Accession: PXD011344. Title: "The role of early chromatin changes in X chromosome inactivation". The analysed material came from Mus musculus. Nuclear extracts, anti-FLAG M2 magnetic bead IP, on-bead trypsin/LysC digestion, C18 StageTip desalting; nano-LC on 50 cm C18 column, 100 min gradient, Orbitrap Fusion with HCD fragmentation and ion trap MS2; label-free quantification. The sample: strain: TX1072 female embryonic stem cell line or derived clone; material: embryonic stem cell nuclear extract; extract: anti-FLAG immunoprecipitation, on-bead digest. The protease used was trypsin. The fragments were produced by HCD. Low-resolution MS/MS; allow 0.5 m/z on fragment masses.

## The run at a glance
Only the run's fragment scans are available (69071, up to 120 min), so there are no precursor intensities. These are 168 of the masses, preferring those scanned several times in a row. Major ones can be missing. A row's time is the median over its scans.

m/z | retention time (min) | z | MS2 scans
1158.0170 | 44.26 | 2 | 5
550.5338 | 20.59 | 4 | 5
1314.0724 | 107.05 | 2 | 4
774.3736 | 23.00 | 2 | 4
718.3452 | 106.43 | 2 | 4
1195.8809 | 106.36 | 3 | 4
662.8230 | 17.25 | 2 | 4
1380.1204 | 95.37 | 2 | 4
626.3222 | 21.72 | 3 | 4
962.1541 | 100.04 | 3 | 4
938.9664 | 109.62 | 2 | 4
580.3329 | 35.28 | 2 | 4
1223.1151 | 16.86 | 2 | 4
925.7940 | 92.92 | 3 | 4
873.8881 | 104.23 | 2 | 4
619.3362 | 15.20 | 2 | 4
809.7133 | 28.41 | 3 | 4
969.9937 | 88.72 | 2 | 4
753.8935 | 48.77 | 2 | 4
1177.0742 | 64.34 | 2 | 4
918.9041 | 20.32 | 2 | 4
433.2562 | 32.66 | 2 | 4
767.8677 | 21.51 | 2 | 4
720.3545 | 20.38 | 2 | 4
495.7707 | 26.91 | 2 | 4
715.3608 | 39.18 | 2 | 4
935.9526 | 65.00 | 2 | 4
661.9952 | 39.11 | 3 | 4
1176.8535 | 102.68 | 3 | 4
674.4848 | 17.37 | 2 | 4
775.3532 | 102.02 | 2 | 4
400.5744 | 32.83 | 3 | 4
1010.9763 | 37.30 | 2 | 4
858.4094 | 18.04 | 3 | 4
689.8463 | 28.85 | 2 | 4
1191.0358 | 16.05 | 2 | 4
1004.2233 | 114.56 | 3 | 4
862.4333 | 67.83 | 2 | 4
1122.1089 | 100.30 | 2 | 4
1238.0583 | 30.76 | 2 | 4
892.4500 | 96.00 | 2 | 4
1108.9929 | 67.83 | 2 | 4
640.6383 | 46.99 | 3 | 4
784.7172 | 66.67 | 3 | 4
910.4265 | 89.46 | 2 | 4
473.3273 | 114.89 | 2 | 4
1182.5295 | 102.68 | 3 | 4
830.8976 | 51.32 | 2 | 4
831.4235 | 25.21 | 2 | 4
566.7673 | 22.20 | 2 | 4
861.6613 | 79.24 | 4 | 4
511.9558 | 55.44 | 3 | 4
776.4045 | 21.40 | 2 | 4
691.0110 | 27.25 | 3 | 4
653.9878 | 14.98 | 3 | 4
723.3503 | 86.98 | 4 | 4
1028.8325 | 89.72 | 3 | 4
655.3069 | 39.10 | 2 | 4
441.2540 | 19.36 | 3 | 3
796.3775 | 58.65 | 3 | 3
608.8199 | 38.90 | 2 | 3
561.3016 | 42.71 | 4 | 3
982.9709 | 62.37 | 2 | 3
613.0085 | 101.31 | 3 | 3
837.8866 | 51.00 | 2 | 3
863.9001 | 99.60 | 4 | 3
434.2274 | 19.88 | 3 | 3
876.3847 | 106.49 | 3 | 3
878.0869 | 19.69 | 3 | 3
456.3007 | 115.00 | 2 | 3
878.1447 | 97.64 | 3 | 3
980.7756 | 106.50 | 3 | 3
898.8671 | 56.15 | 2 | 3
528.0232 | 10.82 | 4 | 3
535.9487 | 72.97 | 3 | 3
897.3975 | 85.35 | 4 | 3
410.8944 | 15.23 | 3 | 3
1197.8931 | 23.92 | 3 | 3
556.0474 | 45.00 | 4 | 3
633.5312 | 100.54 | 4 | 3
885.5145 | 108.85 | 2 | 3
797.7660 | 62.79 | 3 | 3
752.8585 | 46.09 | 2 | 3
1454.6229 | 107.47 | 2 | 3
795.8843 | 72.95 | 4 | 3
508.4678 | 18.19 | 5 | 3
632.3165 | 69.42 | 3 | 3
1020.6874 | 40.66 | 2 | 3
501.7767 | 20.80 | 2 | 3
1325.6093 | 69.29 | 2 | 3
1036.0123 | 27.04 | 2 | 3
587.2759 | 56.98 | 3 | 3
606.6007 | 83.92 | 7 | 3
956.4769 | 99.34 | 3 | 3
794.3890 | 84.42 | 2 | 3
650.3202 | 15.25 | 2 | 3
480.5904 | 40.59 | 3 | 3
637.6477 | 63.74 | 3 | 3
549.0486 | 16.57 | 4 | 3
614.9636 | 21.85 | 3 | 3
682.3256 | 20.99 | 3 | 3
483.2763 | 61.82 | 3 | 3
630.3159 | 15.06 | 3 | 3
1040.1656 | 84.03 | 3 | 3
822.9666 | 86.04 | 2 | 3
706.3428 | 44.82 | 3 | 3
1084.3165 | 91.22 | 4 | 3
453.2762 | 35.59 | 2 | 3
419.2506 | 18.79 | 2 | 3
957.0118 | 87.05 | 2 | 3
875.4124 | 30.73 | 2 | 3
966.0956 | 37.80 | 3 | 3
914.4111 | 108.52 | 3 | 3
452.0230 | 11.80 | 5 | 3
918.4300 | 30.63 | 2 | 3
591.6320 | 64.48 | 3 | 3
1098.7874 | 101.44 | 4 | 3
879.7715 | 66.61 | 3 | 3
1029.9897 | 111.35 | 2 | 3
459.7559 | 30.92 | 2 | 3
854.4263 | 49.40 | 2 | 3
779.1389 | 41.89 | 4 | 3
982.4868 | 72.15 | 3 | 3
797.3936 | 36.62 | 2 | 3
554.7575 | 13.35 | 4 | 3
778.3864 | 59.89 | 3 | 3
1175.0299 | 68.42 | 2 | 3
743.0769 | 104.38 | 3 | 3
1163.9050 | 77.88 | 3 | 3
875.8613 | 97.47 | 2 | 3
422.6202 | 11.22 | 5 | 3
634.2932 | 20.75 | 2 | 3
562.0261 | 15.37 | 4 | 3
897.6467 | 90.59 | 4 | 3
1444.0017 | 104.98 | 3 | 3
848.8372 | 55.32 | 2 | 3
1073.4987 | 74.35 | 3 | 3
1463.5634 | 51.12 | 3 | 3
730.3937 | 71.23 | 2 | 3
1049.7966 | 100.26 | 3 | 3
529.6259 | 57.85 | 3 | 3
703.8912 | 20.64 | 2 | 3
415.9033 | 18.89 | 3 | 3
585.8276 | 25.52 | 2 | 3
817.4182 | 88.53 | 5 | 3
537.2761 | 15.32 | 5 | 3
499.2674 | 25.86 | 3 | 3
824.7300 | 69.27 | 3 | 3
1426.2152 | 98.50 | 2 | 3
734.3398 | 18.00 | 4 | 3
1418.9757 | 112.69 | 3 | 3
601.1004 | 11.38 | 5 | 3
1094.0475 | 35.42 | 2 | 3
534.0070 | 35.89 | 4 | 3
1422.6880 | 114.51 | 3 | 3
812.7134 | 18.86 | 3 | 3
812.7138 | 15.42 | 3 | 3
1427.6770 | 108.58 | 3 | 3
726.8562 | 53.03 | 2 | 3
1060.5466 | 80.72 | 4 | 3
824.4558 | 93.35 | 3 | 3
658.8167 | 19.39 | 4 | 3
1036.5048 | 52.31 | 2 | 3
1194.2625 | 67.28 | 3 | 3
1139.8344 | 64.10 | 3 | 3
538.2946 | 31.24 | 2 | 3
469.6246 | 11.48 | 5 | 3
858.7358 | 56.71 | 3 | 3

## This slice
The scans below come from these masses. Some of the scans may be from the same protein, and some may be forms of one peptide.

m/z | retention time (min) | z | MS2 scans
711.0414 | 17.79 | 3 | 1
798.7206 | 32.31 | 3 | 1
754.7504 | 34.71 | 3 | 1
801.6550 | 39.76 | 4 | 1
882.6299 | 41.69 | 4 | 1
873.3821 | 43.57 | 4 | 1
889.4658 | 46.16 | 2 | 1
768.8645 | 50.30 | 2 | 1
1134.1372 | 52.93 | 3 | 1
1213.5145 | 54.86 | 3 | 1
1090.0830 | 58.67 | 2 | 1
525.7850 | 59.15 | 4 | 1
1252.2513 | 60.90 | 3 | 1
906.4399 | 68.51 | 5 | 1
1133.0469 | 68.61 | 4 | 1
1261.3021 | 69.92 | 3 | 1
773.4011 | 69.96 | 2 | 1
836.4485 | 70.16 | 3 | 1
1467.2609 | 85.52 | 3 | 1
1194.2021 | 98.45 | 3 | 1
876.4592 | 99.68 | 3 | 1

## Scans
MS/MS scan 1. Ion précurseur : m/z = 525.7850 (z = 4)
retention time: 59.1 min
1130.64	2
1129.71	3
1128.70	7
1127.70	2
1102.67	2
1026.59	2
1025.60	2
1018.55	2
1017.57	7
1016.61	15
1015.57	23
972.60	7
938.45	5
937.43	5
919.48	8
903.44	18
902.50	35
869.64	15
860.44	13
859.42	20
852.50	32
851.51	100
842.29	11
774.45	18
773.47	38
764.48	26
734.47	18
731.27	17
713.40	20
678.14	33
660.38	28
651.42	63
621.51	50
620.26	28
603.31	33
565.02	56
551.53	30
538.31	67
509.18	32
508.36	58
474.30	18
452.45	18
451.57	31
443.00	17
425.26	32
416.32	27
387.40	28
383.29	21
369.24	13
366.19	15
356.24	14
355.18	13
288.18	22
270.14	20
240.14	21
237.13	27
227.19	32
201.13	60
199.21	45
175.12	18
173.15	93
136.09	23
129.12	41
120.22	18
Potential peptides:
- KEESEQQLILELEDLRK (almost certain)
Identified fragments: 129.12 [y1-H2O], 240.14 [b2-H2O], 366.19 [b6(2+)], 369.24 [b3-H2O], 387.40 [y6(2+) or b3], 416.32 [y3], 474.30 [b4], 508.36 [y8(2+)], 565.02 [y9(2+)], 603.31 [b5], 621.51 [y10(2+)], 660.38 [y5], 713.40 [b6-H2O], 731.27 [b6], 773.47 [y6], 774.45 [y6+i], 859.42 [b7], 860.44 [b7+i], 902.50 [y7], 903.44 [y7+i], 972.60 [b8], 1015.57 [y8], 1016.61 [y8+i], 1128.70 [y9], 1129.71 [y9+i]

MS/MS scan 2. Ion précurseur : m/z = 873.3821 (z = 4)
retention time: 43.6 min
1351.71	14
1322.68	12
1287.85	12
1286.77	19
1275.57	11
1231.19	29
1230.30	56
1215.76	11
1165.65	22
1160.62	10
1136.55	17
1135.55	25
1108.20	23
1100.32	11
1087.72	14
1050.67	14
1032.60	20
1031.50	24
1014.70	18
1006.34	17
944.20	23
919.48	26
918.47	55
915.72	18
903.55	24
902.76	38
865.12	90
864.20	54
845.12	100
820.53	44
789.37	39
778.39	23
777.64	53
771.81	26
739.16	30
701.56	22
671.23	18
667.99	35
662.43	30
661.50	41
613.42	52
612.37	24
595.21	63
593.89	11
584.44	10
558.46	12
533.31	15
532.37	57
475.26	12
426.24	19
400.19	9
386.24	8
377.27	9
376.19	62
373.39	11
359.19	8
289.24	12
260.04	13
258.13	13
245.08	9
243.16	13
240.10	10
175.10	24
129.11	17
Potential peptides: none found

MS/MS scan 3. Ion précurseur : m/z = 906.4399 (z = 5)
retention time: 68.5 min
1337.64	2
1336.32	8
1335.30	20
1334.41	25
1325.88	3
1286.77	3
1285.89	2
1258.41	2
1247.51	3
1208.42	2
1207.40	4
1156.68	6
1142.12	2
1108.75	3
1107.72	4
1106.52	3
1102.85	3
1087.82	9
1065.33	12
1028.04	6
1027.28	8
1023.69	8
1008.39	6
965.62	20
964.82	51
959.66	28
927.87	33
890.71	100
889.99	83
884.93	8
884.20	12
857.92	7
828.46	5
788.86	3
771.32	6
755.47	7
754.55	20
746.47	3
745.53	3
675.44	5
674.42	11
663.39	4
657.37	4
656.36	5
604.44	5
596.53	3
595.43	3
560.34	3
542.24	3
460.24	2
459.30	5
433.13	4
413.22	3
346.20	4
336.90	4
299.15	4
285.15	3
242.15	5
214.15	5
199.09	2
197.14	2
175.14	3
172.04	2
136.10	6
Potential peptides:
- TPFITNPGYDTENGIQLPGTTHQQPSVGQQMIFEEHGFRR (almost certain)
Identified fragments: 136.10 [Imm-Y], 175.14 [y1], 199.09 [b2], 346.20 [b3], 459.30 [b4], 542.24 [b5-H2O], 560.34 [b5], 656.36 [b6-H2O], 674.42 [b6], 675.44 [b6+i], 754.55 [b14(2+) or b7-NH3], 771.32 [b7], 828.46 [b8], 884.20 [y23-NH3(3+) or y23-H2O(3+)], 889.99 [y23(3+)], 927.87 [y24(3+)], 959.66 [y16(2+)], 1065.33 [y28(3+)], 1087.82 [y18(2+)], 1106.52 [b10], 1207.40 [b11], 1208.42 [b11+i], 1334.41 [y23(2+)]

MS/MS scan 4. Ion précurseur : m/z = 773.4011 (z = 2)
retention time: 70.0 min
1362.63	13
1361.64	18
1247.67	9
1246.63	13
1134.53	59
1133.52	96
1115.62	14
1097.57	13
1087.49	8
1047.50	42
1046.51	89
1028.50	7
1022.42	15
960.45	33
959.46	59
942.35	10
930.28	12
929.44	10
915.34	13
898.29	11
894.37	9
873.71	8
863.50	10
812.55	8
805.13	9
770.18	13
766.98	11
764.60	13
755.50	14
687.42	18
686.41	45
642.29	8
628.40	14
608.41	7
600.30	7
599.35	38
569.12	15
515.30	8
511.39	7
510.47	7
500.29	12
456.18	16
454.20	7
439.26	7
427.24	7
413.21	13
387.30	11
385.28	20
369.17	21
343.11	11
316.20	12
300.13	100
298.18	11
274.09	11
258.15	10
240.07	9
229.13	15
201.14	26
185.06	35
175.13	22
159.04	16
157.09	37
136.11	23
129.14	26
Potential peptides:
- ALDLSSWSSPEVVR (almost certain)
Identified fragments: 157.09 [a2 or y1-H2O], 159.04 [Imm-W], 175.13 [y1], 185.06 [b2], 274.09 [y2], 300.13 [b3], 385.28 [a4], 387.30 [y7(2+)], 413.21 [b4], 500.29 [b5], 599.35 [y5], 600.30 [y5+i], 686.41 [y6], 687.42 [y6+i], 764.60 [p-H2O(2+)], 929.44 [b9-H2O], 959.46 [y8], 960.45 [y8+i], 1028.50 [y9-H2O], 1046.51 [y9], 1047.50 [y9+i], 1133.52 [y10], 1134.53 [y10+i], 1246.63 [y11], 1247.67 [y11+i], 1361.64 [y12], 1362.63 [y12+i]

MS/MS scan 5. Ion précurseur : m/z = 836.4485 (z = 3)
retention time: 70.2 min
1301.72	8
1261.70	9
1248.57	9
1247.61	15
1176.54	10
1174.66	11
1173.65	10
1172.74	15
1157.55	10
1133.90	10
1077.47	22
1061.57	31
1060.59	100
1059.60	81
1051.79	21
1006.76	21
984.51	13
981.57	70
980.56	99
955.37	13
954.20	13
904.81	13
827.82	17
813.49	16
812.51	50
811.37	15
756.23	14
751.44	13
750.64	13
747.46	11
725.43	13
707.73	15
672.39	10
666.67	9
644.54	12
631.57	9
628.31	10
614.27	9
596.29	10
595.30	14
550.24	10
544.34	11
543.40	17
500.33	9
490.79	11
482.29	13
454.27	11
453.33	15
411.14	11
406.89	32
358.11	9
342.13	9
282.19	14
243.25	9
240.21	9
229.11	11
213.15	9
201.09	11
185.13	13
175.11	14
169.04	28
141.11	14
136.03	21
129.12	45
Potential peptides: no reliable match

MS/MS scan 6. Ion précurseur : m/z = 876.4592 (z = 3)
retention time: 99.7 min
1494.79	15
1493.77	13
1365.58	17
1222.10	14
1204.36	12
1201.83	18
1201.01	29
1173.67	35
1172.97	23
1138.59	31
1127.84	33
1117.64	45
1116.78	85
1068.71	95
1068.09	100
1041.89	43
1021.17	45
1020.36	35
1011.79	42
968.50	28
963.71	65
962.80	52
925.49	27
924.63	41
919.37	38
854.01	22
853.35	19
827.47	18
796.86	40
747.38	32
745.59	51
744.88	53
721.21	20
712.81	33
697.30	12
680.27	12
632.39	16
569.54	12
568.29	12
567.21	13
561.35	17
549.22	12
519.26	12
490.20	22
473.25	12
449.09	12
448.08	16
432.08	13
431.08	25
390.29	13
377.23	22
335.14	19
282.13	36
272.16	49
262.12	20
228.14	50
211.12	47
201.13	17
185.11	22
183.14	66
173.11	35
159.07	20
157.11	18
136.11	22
Potential peptides:
- RDPAGHRAAAILHGGSPDFVGNGKAR (highly likely)
Identified fragments: 157.11 [y1-H2O], 185.11 [b3(2+)], 228.14 [y2-H2O], 272.16 [b2], 712.81 [b14(2+)], 919.37 [y19(2+)], 963.71 [y9], 1116.78 [b11], 1117.64 [b11+i], 1127.84 [b23(2+)]

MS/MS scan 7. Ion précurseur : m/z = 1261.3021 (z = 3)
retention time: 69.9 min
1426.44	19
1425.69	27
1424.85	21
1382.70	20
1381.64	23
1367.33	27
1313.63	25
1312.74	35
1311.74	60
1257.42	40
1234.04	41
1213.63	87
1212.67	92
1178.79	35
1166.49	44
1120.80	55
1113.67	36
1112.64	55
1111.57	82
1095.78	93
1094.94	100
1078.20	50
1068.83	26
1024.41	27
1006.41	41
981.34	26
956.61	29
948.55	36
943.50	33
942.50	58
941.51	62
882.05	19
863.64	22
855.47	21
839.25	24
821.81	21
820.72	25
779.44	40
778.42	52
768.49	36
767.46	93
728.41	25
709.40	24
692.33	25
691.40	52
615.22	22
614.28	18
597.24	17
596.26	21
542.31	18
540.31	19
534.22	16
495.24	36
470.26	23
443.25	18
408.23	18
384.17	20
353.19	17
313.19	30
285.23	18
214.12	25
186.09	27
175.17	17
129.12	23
Potential peptides:
- NVVNIARPSSQQSSWTSANNDVIVTGIYSPVSSSSK as its M+2 isotope (highly likely)
Identified fragments: 129.12 [y1-H2O], 186.09 [a2], 214.12 [b2], 285.23 [a3], 313.19 [b3], 384.17 [b7(2+)], 408.23 [y4], 495.24 [y5], 540.31 [b5], 691.40 [y7], 692.33 [y7+i], 767.46 [b7], 768.49 [b7+i], 778.42 [y8], 941.51 [y9], 948.55 [b18-H2O(2+)], 1111.57 [y11], 1112.64 [y11+i], 1178.79 [b22(2+)], 1212.67 [y12], 1213.63 [y12+i], 1311.74 [y13], 1312.74 [y13+i], 1381.64 [b13], 1382.70 [b13+i], 1424.85 [y14]

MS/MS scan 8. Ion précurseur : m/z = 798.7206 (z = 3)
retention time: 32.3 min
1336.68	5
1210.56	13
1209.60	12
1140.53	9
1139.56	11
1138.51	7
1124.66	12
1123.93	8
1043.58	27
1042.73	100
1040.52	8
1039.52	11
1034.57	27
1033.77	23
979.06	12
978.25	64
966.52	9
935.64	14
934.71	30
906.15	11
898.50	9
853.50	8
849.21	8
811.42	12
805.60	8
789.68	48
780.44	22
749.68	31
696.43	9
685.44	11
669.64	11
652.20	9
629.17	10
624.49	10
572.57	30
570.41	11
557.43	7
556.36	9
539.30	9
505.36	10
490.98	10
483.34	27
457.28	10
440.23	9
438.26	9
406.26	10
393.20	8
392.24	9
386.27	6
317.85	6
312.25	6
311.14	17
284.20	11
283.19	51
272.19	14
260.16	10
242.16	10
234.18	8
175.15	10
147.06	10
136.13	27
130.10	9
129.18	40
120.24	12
Potential peptides:
- FYESGNSLRAENQSTNLPGPGR (almost certain)
Identified fragments: 136.13 [Imm-Y], 175.15 [y1], 242.16 [y5(2+)], 283.19 [a2], 311.14 [b2], 386.27 [y4], 406.26 [y8(2+)], 440.23 [b3], 483.34 [y5], 805.60 [y15(2+)], 811.42 [y8], 849.21 [y16(2+)], 898.50 [y9 or b8], 906.15 [y17(2+)], 934.71 [y18(2+)], 978.25 [y19(2+)], 1033.77 [b19(2+) or y20-H2O(2+)], 1042.73 [y20(2+)], 1123.93 [y21(2+)]

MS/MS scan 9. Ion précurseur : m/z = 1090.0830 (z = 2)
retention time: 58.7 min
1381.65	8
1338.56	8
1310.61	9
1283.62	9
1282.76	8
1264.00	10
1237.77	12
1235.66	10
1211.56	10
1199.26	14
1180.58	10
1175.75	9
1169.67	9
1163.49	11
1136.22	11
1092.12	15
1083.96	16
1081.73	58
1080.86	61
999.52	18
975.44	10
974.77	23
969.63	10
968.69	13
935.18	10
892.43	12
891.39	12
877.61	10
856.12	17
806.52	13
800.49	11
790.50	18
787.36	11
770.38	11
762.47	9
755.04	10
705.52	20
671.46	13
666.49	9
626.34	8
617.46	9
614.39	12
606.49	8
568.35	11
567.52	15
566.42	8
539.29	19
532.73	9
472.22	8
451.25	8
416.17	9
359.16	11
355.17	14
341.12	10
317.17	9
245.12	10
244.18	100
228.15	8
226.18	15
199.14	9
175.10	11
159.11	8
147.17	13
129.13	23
Potential peptides:
- RVQIEAAQCPDVVVAQIDPK (almost certain)
Identified fragments: 129.13 [a1 or y1-H2O], 147.17 [y1], 226.18 [y2-H2O], 228.15 [a2], 244.18 [y2], 359.16 [y3], 472.22 [y4], 606.49 [b11(2+)], 626.34 [b5], 671.46 [y6], 770.38 [y7], 790.50 [b15(2+)], 968.69 [y9], 969.63 [y9+i], 999.52 [b9], 1080.86 [p-H2O(2+)], 1180.58 [y11], 1211.56 [b11], 1282.76 [a12], 1283.62 [y12], 1310.61 [b12]

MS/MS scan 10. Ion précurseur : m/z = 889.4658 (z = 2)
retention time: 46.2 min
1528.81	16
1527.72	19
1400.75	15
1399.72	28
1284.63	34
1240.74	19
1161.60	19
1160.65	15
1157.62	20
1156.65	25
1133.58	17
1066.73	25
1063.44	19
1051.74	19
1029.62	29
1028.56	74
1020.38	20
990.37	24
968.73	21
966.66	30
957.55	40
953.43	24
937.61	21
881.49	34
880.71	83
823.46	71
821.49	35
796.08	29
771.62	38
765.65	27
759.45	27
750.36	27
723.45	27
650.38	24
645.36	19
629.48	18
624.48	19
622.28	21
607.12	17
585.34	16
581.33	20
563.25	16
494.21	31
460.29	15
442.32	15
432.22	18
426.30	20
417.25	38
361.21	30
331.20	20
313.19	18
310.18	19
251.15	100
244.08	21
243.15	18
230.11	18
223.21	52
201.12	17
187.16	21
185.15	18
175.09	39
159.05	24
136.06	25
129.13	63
Potential peptides:
- HLQDQQAAQILDLER (almost certain)
Identified fragments: 175.09 [y1], 223.21 [a2], 251.15 [b2], 361.21 [b3-H2O], 417.25 [y3], 494.21 [b4], 622.28 [b5], 645.36 [y5], 750.36 [b6], 821.49 [b7], 880.71 [p-H2O(2+)], 957.55 [y8], 1020.38 [b9], 1028.56 [y9], 1029.62 [y9+i], 1133.58 [b10], 1156.65 [y10], 1157.62 [y10+i], 1284.63 [y11], 1399.72 [y12], 1400.75 [y12+i], 1527.72 [y13], 1528.81 [y13+i]

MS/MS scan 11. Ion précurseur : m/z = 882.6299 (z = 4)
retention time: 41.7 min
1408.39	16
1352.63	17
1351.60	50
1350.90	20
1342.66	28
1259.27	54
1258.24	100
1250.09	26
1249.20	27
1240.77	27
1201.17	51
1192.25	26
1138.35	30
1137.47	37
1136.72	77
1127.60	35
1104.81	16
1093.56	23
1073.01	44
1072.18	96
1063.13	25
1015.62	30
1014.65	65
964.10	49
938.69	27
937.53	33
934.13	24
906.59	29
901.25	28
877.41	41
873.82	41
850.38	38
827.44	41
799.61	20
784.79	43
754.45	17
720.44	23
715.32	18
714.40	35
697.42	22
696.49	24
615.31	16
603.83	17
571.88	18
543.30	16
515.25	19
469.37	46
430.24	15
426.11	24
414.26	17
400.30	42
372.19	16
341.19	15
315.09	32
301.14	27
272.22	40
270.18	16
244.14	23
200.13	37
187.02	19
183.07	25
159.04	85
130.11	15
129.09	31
Potential peptides:
- AQDATAGVLWNEEDTDEDEDDDGVSPESHPRK (almost certain)
Identified fragments: 129.09 [y1-H2O], 159.04 [Imm-W], 183.07 [b2-NH3], 200.13 [b2], 244.14 [b5(2+)], 315.09 [b3], 400.30 [y3], 414.26 [b9(2+)], 469.37 [y8(2+)], 615.31 [b7], 714.40 [b8], 715.32 [b8+i], 827.44 [b9], 850.38 [y7], 901.25 [y23(3+)], 906.59 [y16(2+)], 937.53 [y8], 964.10 [y17(2+)], 1014.65 [y18(2+)], 1063.13 [y19-H2O(2+)], 1072.18 [y19(2+)], 1093.56 [y10], 1127.60 [b11], 1136.72 [y20(2+)], 1201.17 [y21(2+)], 1249.20 [y22-H2O(2+)], 1258.24 [y22(2+)], 1350.90 [y23(2+)]

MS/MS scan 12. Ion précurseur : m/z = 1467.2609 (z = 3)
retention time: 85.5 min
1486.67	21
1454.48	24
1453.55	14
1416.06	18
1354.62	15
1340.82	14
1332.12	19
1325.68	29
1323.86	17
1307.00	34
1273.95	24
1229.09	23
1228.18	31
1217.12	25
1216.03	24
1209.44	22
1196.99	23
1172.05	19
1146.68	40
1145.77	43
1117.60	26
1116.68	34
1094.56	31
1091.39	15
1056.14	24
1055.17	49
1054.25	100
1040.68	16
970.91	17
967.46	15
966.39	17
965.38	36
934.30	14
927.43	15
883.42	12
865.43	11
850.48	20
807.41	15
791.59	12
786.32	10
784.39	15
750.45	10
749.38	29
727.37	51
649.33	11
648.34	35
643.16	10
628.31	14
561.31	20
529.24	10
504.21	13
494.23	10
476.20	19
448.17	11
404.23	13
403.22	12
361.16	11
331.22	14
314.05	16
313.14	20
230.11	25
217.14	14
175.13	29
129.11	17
Potential peptides:
- TQTYPTDWSDDESNNPFSSTDANGDSNPFDEDTTSGTEVR (highly likely)
Identified fragments: 175.13 [y1], 230.11 [b2], 313.14 [b3-H2O], 331.22 [b3], 403.22 [y3], 476.20 [b4-H2O], 494.23 [b4], 504.21 [y4], 561.31 [y5], 648.34 [y6], 649.33 [y6+i], 727.37 [y13(2+)], 749.38 [y7], 750.45 [y7+i], 784.39 [y14(2+)], 807.41 [b7], 850.48 [y8], 965.38 [y9], 966.39 [y9+i], 970.91 [y18(2+)], 1094.56 [y10], 1209.44 [y11], 1307.00 [b24-H2O(2+)], 1323.86 [y25(2+)], 1453.55 [y13]

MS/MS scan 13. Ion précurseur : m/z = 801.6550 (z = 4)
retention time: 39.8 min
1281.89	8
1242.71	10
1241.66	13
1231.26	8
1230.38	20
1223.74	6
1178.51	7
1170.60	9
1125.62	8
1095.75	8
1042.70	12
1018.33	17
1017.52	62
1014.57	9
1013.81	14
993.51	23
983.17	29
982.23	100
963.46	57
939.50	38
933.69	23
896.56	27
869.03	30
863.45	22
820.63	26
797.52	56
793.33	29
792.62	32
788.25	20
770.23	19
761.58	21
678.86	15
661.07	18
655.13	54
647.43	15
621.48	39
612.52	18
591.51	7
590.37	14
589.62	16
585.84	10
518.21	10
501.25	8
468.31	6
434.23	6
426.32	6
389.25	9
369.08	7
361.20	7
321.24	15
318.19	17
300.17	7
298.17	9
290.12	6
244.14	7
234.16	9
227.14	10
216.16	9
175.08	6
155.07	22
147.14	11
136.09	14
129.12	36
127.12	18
Potential peptides:
- GPYAEVKPLSKAPEAAVSDDGKSDDELLSSK (almost certain)
Identified fragments: 127.12 [a2], 129.12 [y1-H2O], 136.09 [Imm-Y], 147.14 [y1], 155.07 [b2], 216.16 [y2-H2O], 234.16 [y2], 290.12 [a3], 300.17 [b3-H2O], 318.19 [b3], 321.24 [y3], 361.20 [a4], 389.25 [b4], 434.23 [y4], 518.21 [b5], 585.84 [b11(2+)], 621.48 [b12(2+)], 647.43 [y12(2+)], 655.13 [y19(3+)], 678.86 [y20(3+)], 770.23 [b15(2+)], 788.25 [y23(3+)], 797.52 [p-H2O(4+)], 820.63 [y24(3+)], 863.45 [y25(3+)], 869.03 [y17(2+)], 933.69 [y18(2+)], 939.50 [y27(3+)], 982.23 [y19(2+)], 993.51 [y9], 1013.81 [b20(2+)], 1017.52 [y20(2+) or y29(3+)], 1170.60 [b11], 1178.51 [y11], 1223.74 [b12-H2O], 1230.38 [y24(2+)], 1241.66 [b12], 1242.71 [b12+i]

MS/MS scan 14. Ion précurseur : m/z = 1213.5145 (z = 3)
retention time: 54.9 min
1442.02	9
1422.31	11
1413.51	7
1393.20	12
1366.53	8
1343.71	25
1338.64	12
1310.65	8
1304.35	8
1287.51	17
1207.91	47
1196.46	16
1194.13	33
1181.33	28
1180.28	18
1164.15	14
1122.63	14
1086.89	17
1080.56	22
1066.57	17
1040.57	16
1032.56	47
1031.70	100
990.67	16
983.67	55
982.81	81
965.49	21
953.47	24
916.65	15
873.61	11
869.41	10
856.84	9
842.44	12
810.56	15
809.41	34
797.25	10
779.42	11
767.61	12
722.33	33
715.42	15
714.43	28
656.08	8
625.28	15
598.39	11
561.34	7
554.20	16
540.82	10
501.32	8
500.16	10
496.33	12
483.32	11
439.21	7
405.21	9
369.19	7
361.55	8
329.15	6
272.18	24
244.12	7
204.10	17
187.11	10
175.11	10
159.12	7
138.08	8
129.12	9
Potential peptides:
- [-17.0265]-QKAQDATAGVLWNEEDTDEDEDDDGVSPESHPR (almost certain)
Identified fragments: 159.12 [Imm-W], 175.11 [y1], 272.18 [y2], 405.21 [y7(2+)], 439.21 [b4], 483.32 [y9(2+)], 496.33 [y4], 540.82 [y10(2+)], 554.20 [b5], 598.39 [y11(2+)], 625.28 [y5 or b6], 656.08 [y12(2+)], 722.33 [y6], 779.42 [b8-H2O], 797.25 [b8], 809.41 [y7], 810.56 [y7+i], 842.44 [y15(2+)], 953.47 [b10], 965.49 [y9], 1066.57 [b11], 1080.56 [y10], 1194.13 [y21(2+)], 1207.91 [p-H2O(3+)], 1310.65 [y12], 1343.71 [y23(2+)], 1393.20 [y24(2+)]

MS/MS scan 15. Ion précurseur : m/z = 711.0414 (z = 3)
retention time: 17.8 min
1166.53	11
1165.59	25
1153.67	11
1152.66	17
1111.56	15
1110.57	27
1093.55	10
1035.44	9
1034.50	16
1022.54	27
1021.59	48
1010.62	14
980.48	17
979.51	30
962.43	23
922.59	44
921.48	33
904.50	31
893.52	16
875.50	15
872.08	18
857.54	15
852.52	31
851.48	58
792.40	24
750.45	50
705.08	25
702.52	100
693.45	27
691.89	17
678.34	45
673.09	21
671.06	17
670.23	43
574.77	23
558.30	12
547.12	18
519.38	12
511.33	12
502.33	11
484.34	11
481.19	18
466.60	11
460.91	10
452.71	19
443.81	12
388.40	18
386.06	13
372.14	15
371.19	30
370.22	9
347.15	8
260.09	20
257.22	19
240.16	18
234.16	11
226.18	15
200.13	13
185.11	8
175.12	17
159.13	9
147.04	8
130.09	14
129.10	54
Potential peptides:
- KPPPATGTATVMQTGSSATLSK (almost certain)
Identified fragments: 129.10 [y1-H2O], 147.04 [y1], 226.18 [b2], 234.16 [y2], 347.15 [y3 or y7(2+)], 502.33 [y5-NH3 or b11-H2O(2+)], 511.33 [b11(2+)], 519.38 [y5], 693.45 [y7], 705.08 [p-H2O(3+)], 750.45 [y8 or b8], 851.48 [y9], 852.52 [y9+i], 904.50 [b10-H2O], 922.59 [b10], 979.51 [y10], 980.48 [y10+i], 1021.59 [b11], 1022.54 [b11+i], 1093.55 [y11-NH3], 1110.57 [y11], 1111.56 [y11+i], 1152.66 [b12], 1153.67 [b12+i]

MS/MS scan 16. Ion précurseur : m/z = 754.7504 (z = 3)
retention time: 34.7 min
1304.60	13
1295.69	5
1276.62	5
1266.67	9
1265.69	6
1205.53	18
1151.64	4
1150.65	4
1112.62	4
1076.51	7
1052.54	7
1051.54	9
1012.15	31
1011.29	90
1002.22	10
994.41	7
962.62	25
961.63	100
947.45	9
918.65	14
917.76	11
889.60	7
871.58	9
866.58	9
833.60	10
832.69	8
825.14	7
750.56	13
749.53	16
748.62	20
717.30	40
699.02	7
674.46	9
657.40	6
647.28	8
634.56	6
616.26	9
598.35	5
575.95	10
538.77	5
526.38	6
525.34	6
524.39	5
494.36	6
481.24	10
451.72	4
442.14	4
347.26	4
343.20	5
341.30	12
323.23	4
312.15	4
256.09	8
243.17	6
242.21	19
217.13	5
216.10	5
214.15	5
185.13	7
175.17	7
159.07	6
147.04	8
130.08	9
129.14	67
Potential peptides:
- IKVSGLGDKVDVGKDQEFTVK (almost certain)
Identified fragments: 129.14 [y1-H2O], 147.04 [y1], 214.15 [a2], 242.21 [b2], 312.15 [y5(2+)], 323.23 [b3-H2O], 341.30 [b3], 347.26 [y3], 494.36 [y4], 526.38 [y9(2+)], 575.95 [y10(2+)], 598.35 [b6], 699.02 [b14(2+)], 717.30 [y20(3+)], 866.58 [y7], 889.60 [y16(2+)], 917.76 [y17(2+)], 961.63 [y18(2+)], 994.41 [y8], 1002.22 [y19-H2O(2+)], 1011.29 [y19(2+)], 1051.54 [y9], 1052.54 [y9+i], 1112.62 [b11], 1150.65 [y10], 1265.69 [y11]

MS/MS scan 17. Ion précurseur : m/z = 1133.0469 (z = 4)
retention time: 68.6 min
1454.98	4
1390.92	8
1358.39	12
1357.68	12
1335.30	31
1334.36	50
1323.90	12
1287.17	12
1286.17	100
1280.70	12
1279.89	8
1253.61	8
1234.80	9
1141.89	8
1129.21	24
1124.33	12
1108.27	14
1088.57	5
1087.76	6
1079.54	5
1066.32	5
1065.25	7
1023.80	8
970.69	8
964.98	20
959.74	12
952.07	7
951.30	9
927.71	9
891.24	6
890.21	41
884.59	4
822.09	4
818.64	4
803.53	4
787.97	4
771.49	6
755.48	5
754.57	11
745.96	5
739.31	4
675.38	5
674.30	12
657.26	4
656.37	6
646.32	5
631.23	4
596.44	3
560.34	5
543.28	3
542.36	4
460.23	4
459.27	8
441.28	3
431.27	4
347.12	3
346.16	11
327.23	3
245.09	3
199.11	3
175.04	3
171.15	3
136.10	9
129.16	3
Potential peptides:
- TPFITNPGYDTEN[+0.9840]GIQLPGTTHQQPSVGQQMIFEEHGFRR (less likely)
- TPFITNPGYDTENGIQLPGTTHQQPSVGQ[+0.9840]QMIFEEHGFRR (less likely)
- TPFITNPGYDTENGIQLPGTTHQQPSVGQQ[+0.9840]MIFEEHGFRR (less likely)
- TPFITNPGYDTENGIQLPGTTHQQPSVGQQMIFEEHGFR[+0.9840]R (less likely)
Identified fragments (best match): 136.10 [Imm-Y], 171.15 [a2], 175.04 [y1], 199.11 [b2], 346.16 [b3], 431.27 [a4], 441.28 [b4-H2O], 459.27 [b4], 542.36 [b5-H2O], 560.34 [b5], 646.32 [a6], 656.37 [b6-H2O], 674.30 [b6], 675.38 [b6+i], 771.49 [b7], 890.21 [y23(3+)], 927.71 [y24(3+)], 959.74 [y16(2+)], 1023.80 [y17(2+)], 1087.76 [y18(2+)], 1108.27 [y29(3+)], 1234.80 [y32(3+)], 1323.90 [y35(3+)], 1334.36 [y23(2+)], 1357.68 [y36(3+)], 1390.92 [y24(2+)], 1454.98 [y25(2+)]

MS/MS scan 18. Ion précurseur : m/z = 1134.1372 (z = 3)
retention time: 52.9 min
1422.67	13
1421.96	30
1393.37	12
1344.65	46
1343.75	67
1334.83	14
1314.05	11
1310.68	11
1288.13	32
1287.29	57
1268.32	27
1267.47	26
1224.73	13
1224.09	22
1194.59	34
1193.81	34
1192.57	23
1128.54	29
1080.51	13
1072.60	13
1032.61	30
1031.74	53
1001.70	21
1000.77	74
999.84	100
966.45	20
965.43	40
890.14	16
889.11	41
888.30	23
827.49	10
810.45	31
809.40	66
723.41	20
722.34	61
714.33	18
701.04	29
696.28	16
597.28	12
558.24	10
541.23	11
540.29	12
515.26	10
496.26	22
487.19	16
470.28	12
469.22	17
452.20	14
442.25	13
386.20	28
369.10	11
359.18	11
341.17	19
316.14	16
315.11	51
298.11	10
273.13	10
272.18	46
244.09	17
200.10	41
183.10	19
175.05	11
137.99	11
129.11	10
Against scan 11, the neutral mass is about 127.10 Da lighter. The peaks in common include that scan's b2, b3, b5(2+), b8 and b9. Moved by the same mass, divided by the ion's charge: scan 11's y23(2+) to 1287.29 (y22(2+) here).
Potential peptides:
- AQDATAGVLWN[+0.9840]EEDTDEDEDDDGVSPESHPR (more likely than not)
- AQDATAGVLWNEEDTDEDEDDDGVSPESHPR as its M+1 isotope (less likely)
Identified fragments (best match): 175.05 [y1], 183.10 [b2-NH3], 200.10 [b2], 244.09 [b5(2+)], 272.18 [y2], 298.11 [b3-NH3], 315.11 [b3], 369.10 [b4-NH3], 386.20 [b4], 469.22 [b5-H2O], 487.19 [b5], 496.26 [y4], 540.29 [b6-H2O], 558.24 [b6], 597.28 [b7-H2O], 696.28 [b8-H2O], 714.33 [b8], 722.34 [y6], 723.41 [y6+i], 809.40 [y7], 810.45 [y7+i], 827.49 [b9], 965.43 [y9], 966.45 [y9+i], 1072.60 [y19(2+)], 1080.51 [y10], 1128.54 [b11], 1287.29 [y22(2+)], 1310.68 [y12], 1343.75 [y23(2+)], 1393.37 [y24(2+)], 1421.96 [y25(2+)]

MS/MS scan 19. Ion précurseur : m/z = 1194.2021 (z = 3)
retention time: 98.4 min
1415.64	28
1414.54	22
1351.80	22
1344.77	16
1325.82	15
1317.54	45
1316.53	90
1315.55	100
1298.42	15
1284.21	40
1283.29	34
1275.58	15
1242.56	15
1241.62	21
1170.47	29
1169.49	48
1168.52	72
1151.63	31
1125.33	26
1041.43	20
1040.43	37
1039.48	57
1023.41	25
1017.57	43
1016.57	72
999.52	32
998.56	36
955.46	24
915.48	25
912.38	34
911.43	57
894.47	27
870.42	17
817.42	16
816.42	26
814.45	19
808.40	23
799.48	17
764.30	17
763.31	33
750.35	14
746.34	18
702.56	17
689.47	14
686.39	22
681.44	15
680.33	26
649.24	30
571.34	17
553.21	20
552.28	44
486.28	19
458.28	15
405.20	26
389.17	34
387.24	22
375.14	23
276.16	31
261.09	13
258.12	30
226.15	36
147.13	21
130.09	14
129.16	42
Potential peptides:
- SLKELDQTTPQYMENMEQVFEQCQQFEEK (almost certain)
Identified fragments: 129.16 [y1-H2O], 147.13 [y1], 258.12 [y2-H2O], 276.16 [y2], 387.24 [y3-H2O], 405.20 [y3], 458.28 [b4], 552.28 [y4], 553.21 [y4+i], 571.34 [b5], 680.33 [y5], 681.44 [y5+i], 686.39 [b6], 808.40 [y6], 814.45 [b7], 894.47 [y7-NH3], 911.43 [y7], 912.38 [y7+i], 915.48 [b8], 955.46 [b16(2+)], 998.56 [b9-H2O], 1016.57 [b9], 1017.57 [b9+i], 1023.41 [y16(2+)], 1039.48 [y8], 1040.43 [y8+i], 1168.52 [y9], 1169.49 [y9+i], 1241.62 [b11], 1242.56 [b11+i], 1283.29 [y20(2+)], 1315.55 [y10], 1316.53 [y10+i], 1414.54 [y11]

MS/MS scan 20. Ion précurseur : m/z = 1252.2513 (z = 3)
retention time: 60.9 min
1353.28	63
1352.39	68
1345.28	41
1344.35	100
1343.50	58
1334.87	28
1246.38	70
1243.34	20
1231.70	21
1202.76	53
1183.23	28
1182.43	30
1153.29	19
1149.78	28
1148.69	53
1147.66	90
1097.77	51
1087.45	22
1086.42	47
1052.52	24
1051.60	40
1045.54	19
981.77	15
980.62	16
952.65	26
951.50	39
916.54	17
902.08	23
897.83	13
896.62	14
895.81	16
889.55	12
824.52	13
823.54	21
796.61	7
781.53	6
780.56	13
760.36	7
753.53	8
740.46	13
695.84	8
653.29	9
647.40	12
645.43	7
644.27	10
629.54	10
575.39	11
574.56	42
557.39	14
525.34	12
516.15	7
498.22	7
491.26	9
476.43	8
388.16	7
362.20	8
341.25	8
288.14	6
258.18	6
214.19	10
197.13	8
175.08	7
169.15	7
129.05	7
Potential peptides:
- ESALRSPCSSTEPLCSPSESDSDLEPVGAGIQHLQK (almost certain)
Identified fragments: 129.05 [y1-H2O], 258.18 [y2-NH3], 288.14 [b3], 388.16 [y3], 476.43 [y9(2+)], 525.34 [y4], 557.39 [b5], 574.56 [y11(2+)], 644.27 [b6], 653.29 [y5], 796.61 [y15(2+)], 823.54 [y7], 824.52 [y7+i], 951.50 [y9], 952.65 [y9+i], 1097.77 [y21(2+)], 1147.66 [y11], 1148.69 [y11+i], 1246.38 [p-H2O(3+)], 1344.35 [b26-H2O(2+)]

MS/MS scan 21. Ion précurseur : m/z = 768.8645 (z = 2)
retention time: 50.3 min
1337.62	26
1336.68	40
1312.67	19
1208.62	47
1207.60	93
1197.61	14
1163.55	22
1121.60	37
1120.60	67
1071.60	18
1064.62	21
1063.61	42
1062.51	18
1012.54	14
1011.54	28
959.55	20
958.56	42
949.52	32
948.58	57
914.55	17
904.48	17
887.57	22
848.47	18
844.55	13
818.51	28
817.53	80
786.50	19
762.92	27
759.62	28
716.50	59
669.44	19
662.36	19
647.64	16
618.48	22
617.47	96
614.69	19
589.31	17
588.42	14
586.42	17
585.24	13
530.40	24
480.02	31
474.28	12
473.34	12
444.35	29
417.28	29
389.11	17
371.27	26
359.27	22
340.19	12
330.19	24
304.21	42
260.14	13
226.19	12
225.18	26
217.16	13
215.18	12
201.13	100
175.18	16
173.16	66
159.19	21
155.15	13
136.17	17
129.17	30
Potential peptides:
- AEESGDMTVSLIRE (almost certain)
Identified fragments: 173.16 [a2], 201.13 [b2], 304.21 [y2], 330.19 [b3], 417.28 [y3 or b4], 474.28 [b5], 530.40 [y4], 589.31 [b6], 617.47 [y5], 618.48 [y5+i], 716.50 [y6], 817.53 [y7], 818.51 [y7+i], 948.58 [y8], 949.52 [y8+i], 1063.61 [y9], 1064.62 [y9+i], 1120.60 [y10], 1121.60 [y10+i], 1207.60 [y11], 1208.62 [y11+i], 1336.68 [y12], 1337.62 [y12+i]

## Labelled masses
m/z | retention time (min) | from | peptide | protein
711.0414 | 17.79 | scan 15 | KPPPATGTATVMQTGSSATLSK | Nav1
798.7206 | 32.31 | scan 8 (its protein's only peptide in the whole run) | FYESGNSLRAENQSTNLPGPGR | Hdx (rests on one peptide)
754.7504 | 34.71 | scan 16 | IKVSGLGDKVDVGKDQEFTVK | Flna
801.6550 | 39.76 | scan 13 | GPYAEVKPLSKAPEAAVSDDGKSDDELLSSK | Nav1
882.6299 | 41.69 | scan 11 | AQDATAGVLWNEEDTDEDEDDDGVSPESHPRK | Nop2
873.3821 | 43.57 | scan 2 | unknown | -
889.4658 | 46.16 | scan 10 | HLQDQQAAQILDLER | Pcnt
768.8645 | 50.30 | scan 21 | AEESGDMTVSLIRE | Pimreg
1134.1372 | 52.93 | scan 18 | AQDATAGVLWN[+0.9840]EEDTDEDEDDDGVSPESHPR (uncertain) | Nop2
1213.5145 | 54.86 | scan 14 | [-17.0265]-QKAQDATAGVLWNEEDTDEDEDDDGVSPESHPR | Nop2
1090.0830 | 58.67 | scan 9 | RVQIEAAQCPDVVVAQIDPK | Gemin2
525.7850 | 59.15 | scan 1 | KEESEQQLILELEDLRK | Pcnt
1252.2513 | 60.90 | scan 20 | ESALRSPCSSTEPLCSPSESDSDLEPVGAGIQHLQK | Pimreg
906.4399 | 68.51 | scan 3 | TPFITNPGYDTENGIQLPGTTHQQPSVGQQMIFEEHGFRR | Fn1
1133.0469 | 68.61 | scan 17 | TPFITNPGYDTEN[+0.9840]GIQLPGTTHQQPSVGQQMIFEEHGFRR (only a guess) | Fn1, if the peptide is right
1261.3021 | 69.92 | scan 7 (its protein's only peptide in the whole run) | NVVNIARPSSQQSSWTSANNDVIVTGIYSPVSSSSK as its M+2 isotope | Hdx (rests on one peptide)
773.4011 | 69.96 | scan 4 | ALDLSSWSSPEVVR | Pcnt
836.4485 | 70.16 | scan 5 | unknown | -
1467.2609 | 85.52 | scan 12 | TQTYPTDWSDDESNNPFSSTDANGDSNPFDEDTTSGTEVR | Pacsin2
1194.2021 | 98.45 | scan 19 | SLKELDQTTPQYMENMEQVFEQCQQFEEK | Pacsin2
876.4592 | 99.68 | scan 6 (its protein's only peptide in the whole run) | RDPAGHRAAAILHGGSPDFVGNGKAR | Eif2ak4 (rests on one peptide)

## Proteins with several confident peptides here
- Scans 1, 4 and 10: 3 peptides of Pericentrin (Pcnt, P48725). These scans cover residues 548-562, 1131-1147 and 1852-1865 of its 2898 residues.
- Scans 7 and 8: 2 peptides of Highly divergent homeobox (Hdx, Q14B70). These scans cover residues 86-121 and 328-349 of its 692 residues.
- Scans 11, 14 and 18: 3 peptides of 28S rRNA (cytosine-C(5))-methyltransferase (Nop2, Q922K7). These scans cover residues 153-186 of its 793 residues.
- Scans 12 and 19: 2 peptides of Protein kinase C and casein kinase substrate in neurons protein 2 (Pacsin2, Q9WVE8). These scans cover residues 211-239 and 391-430 of its 486 residues.
- Scans 13 and 15: 2 peptides of Neuron navigator 1 (Nav1, Q8CH77). These scans cover residues 180-210 and 612-633 of its 1875 residues.
- Scans 20 and 21: 2 peptides of Protein PIMREG (Pimreg, Q8BFY7). These scans cover residues 172-207 and 218-231 of its 231 residues.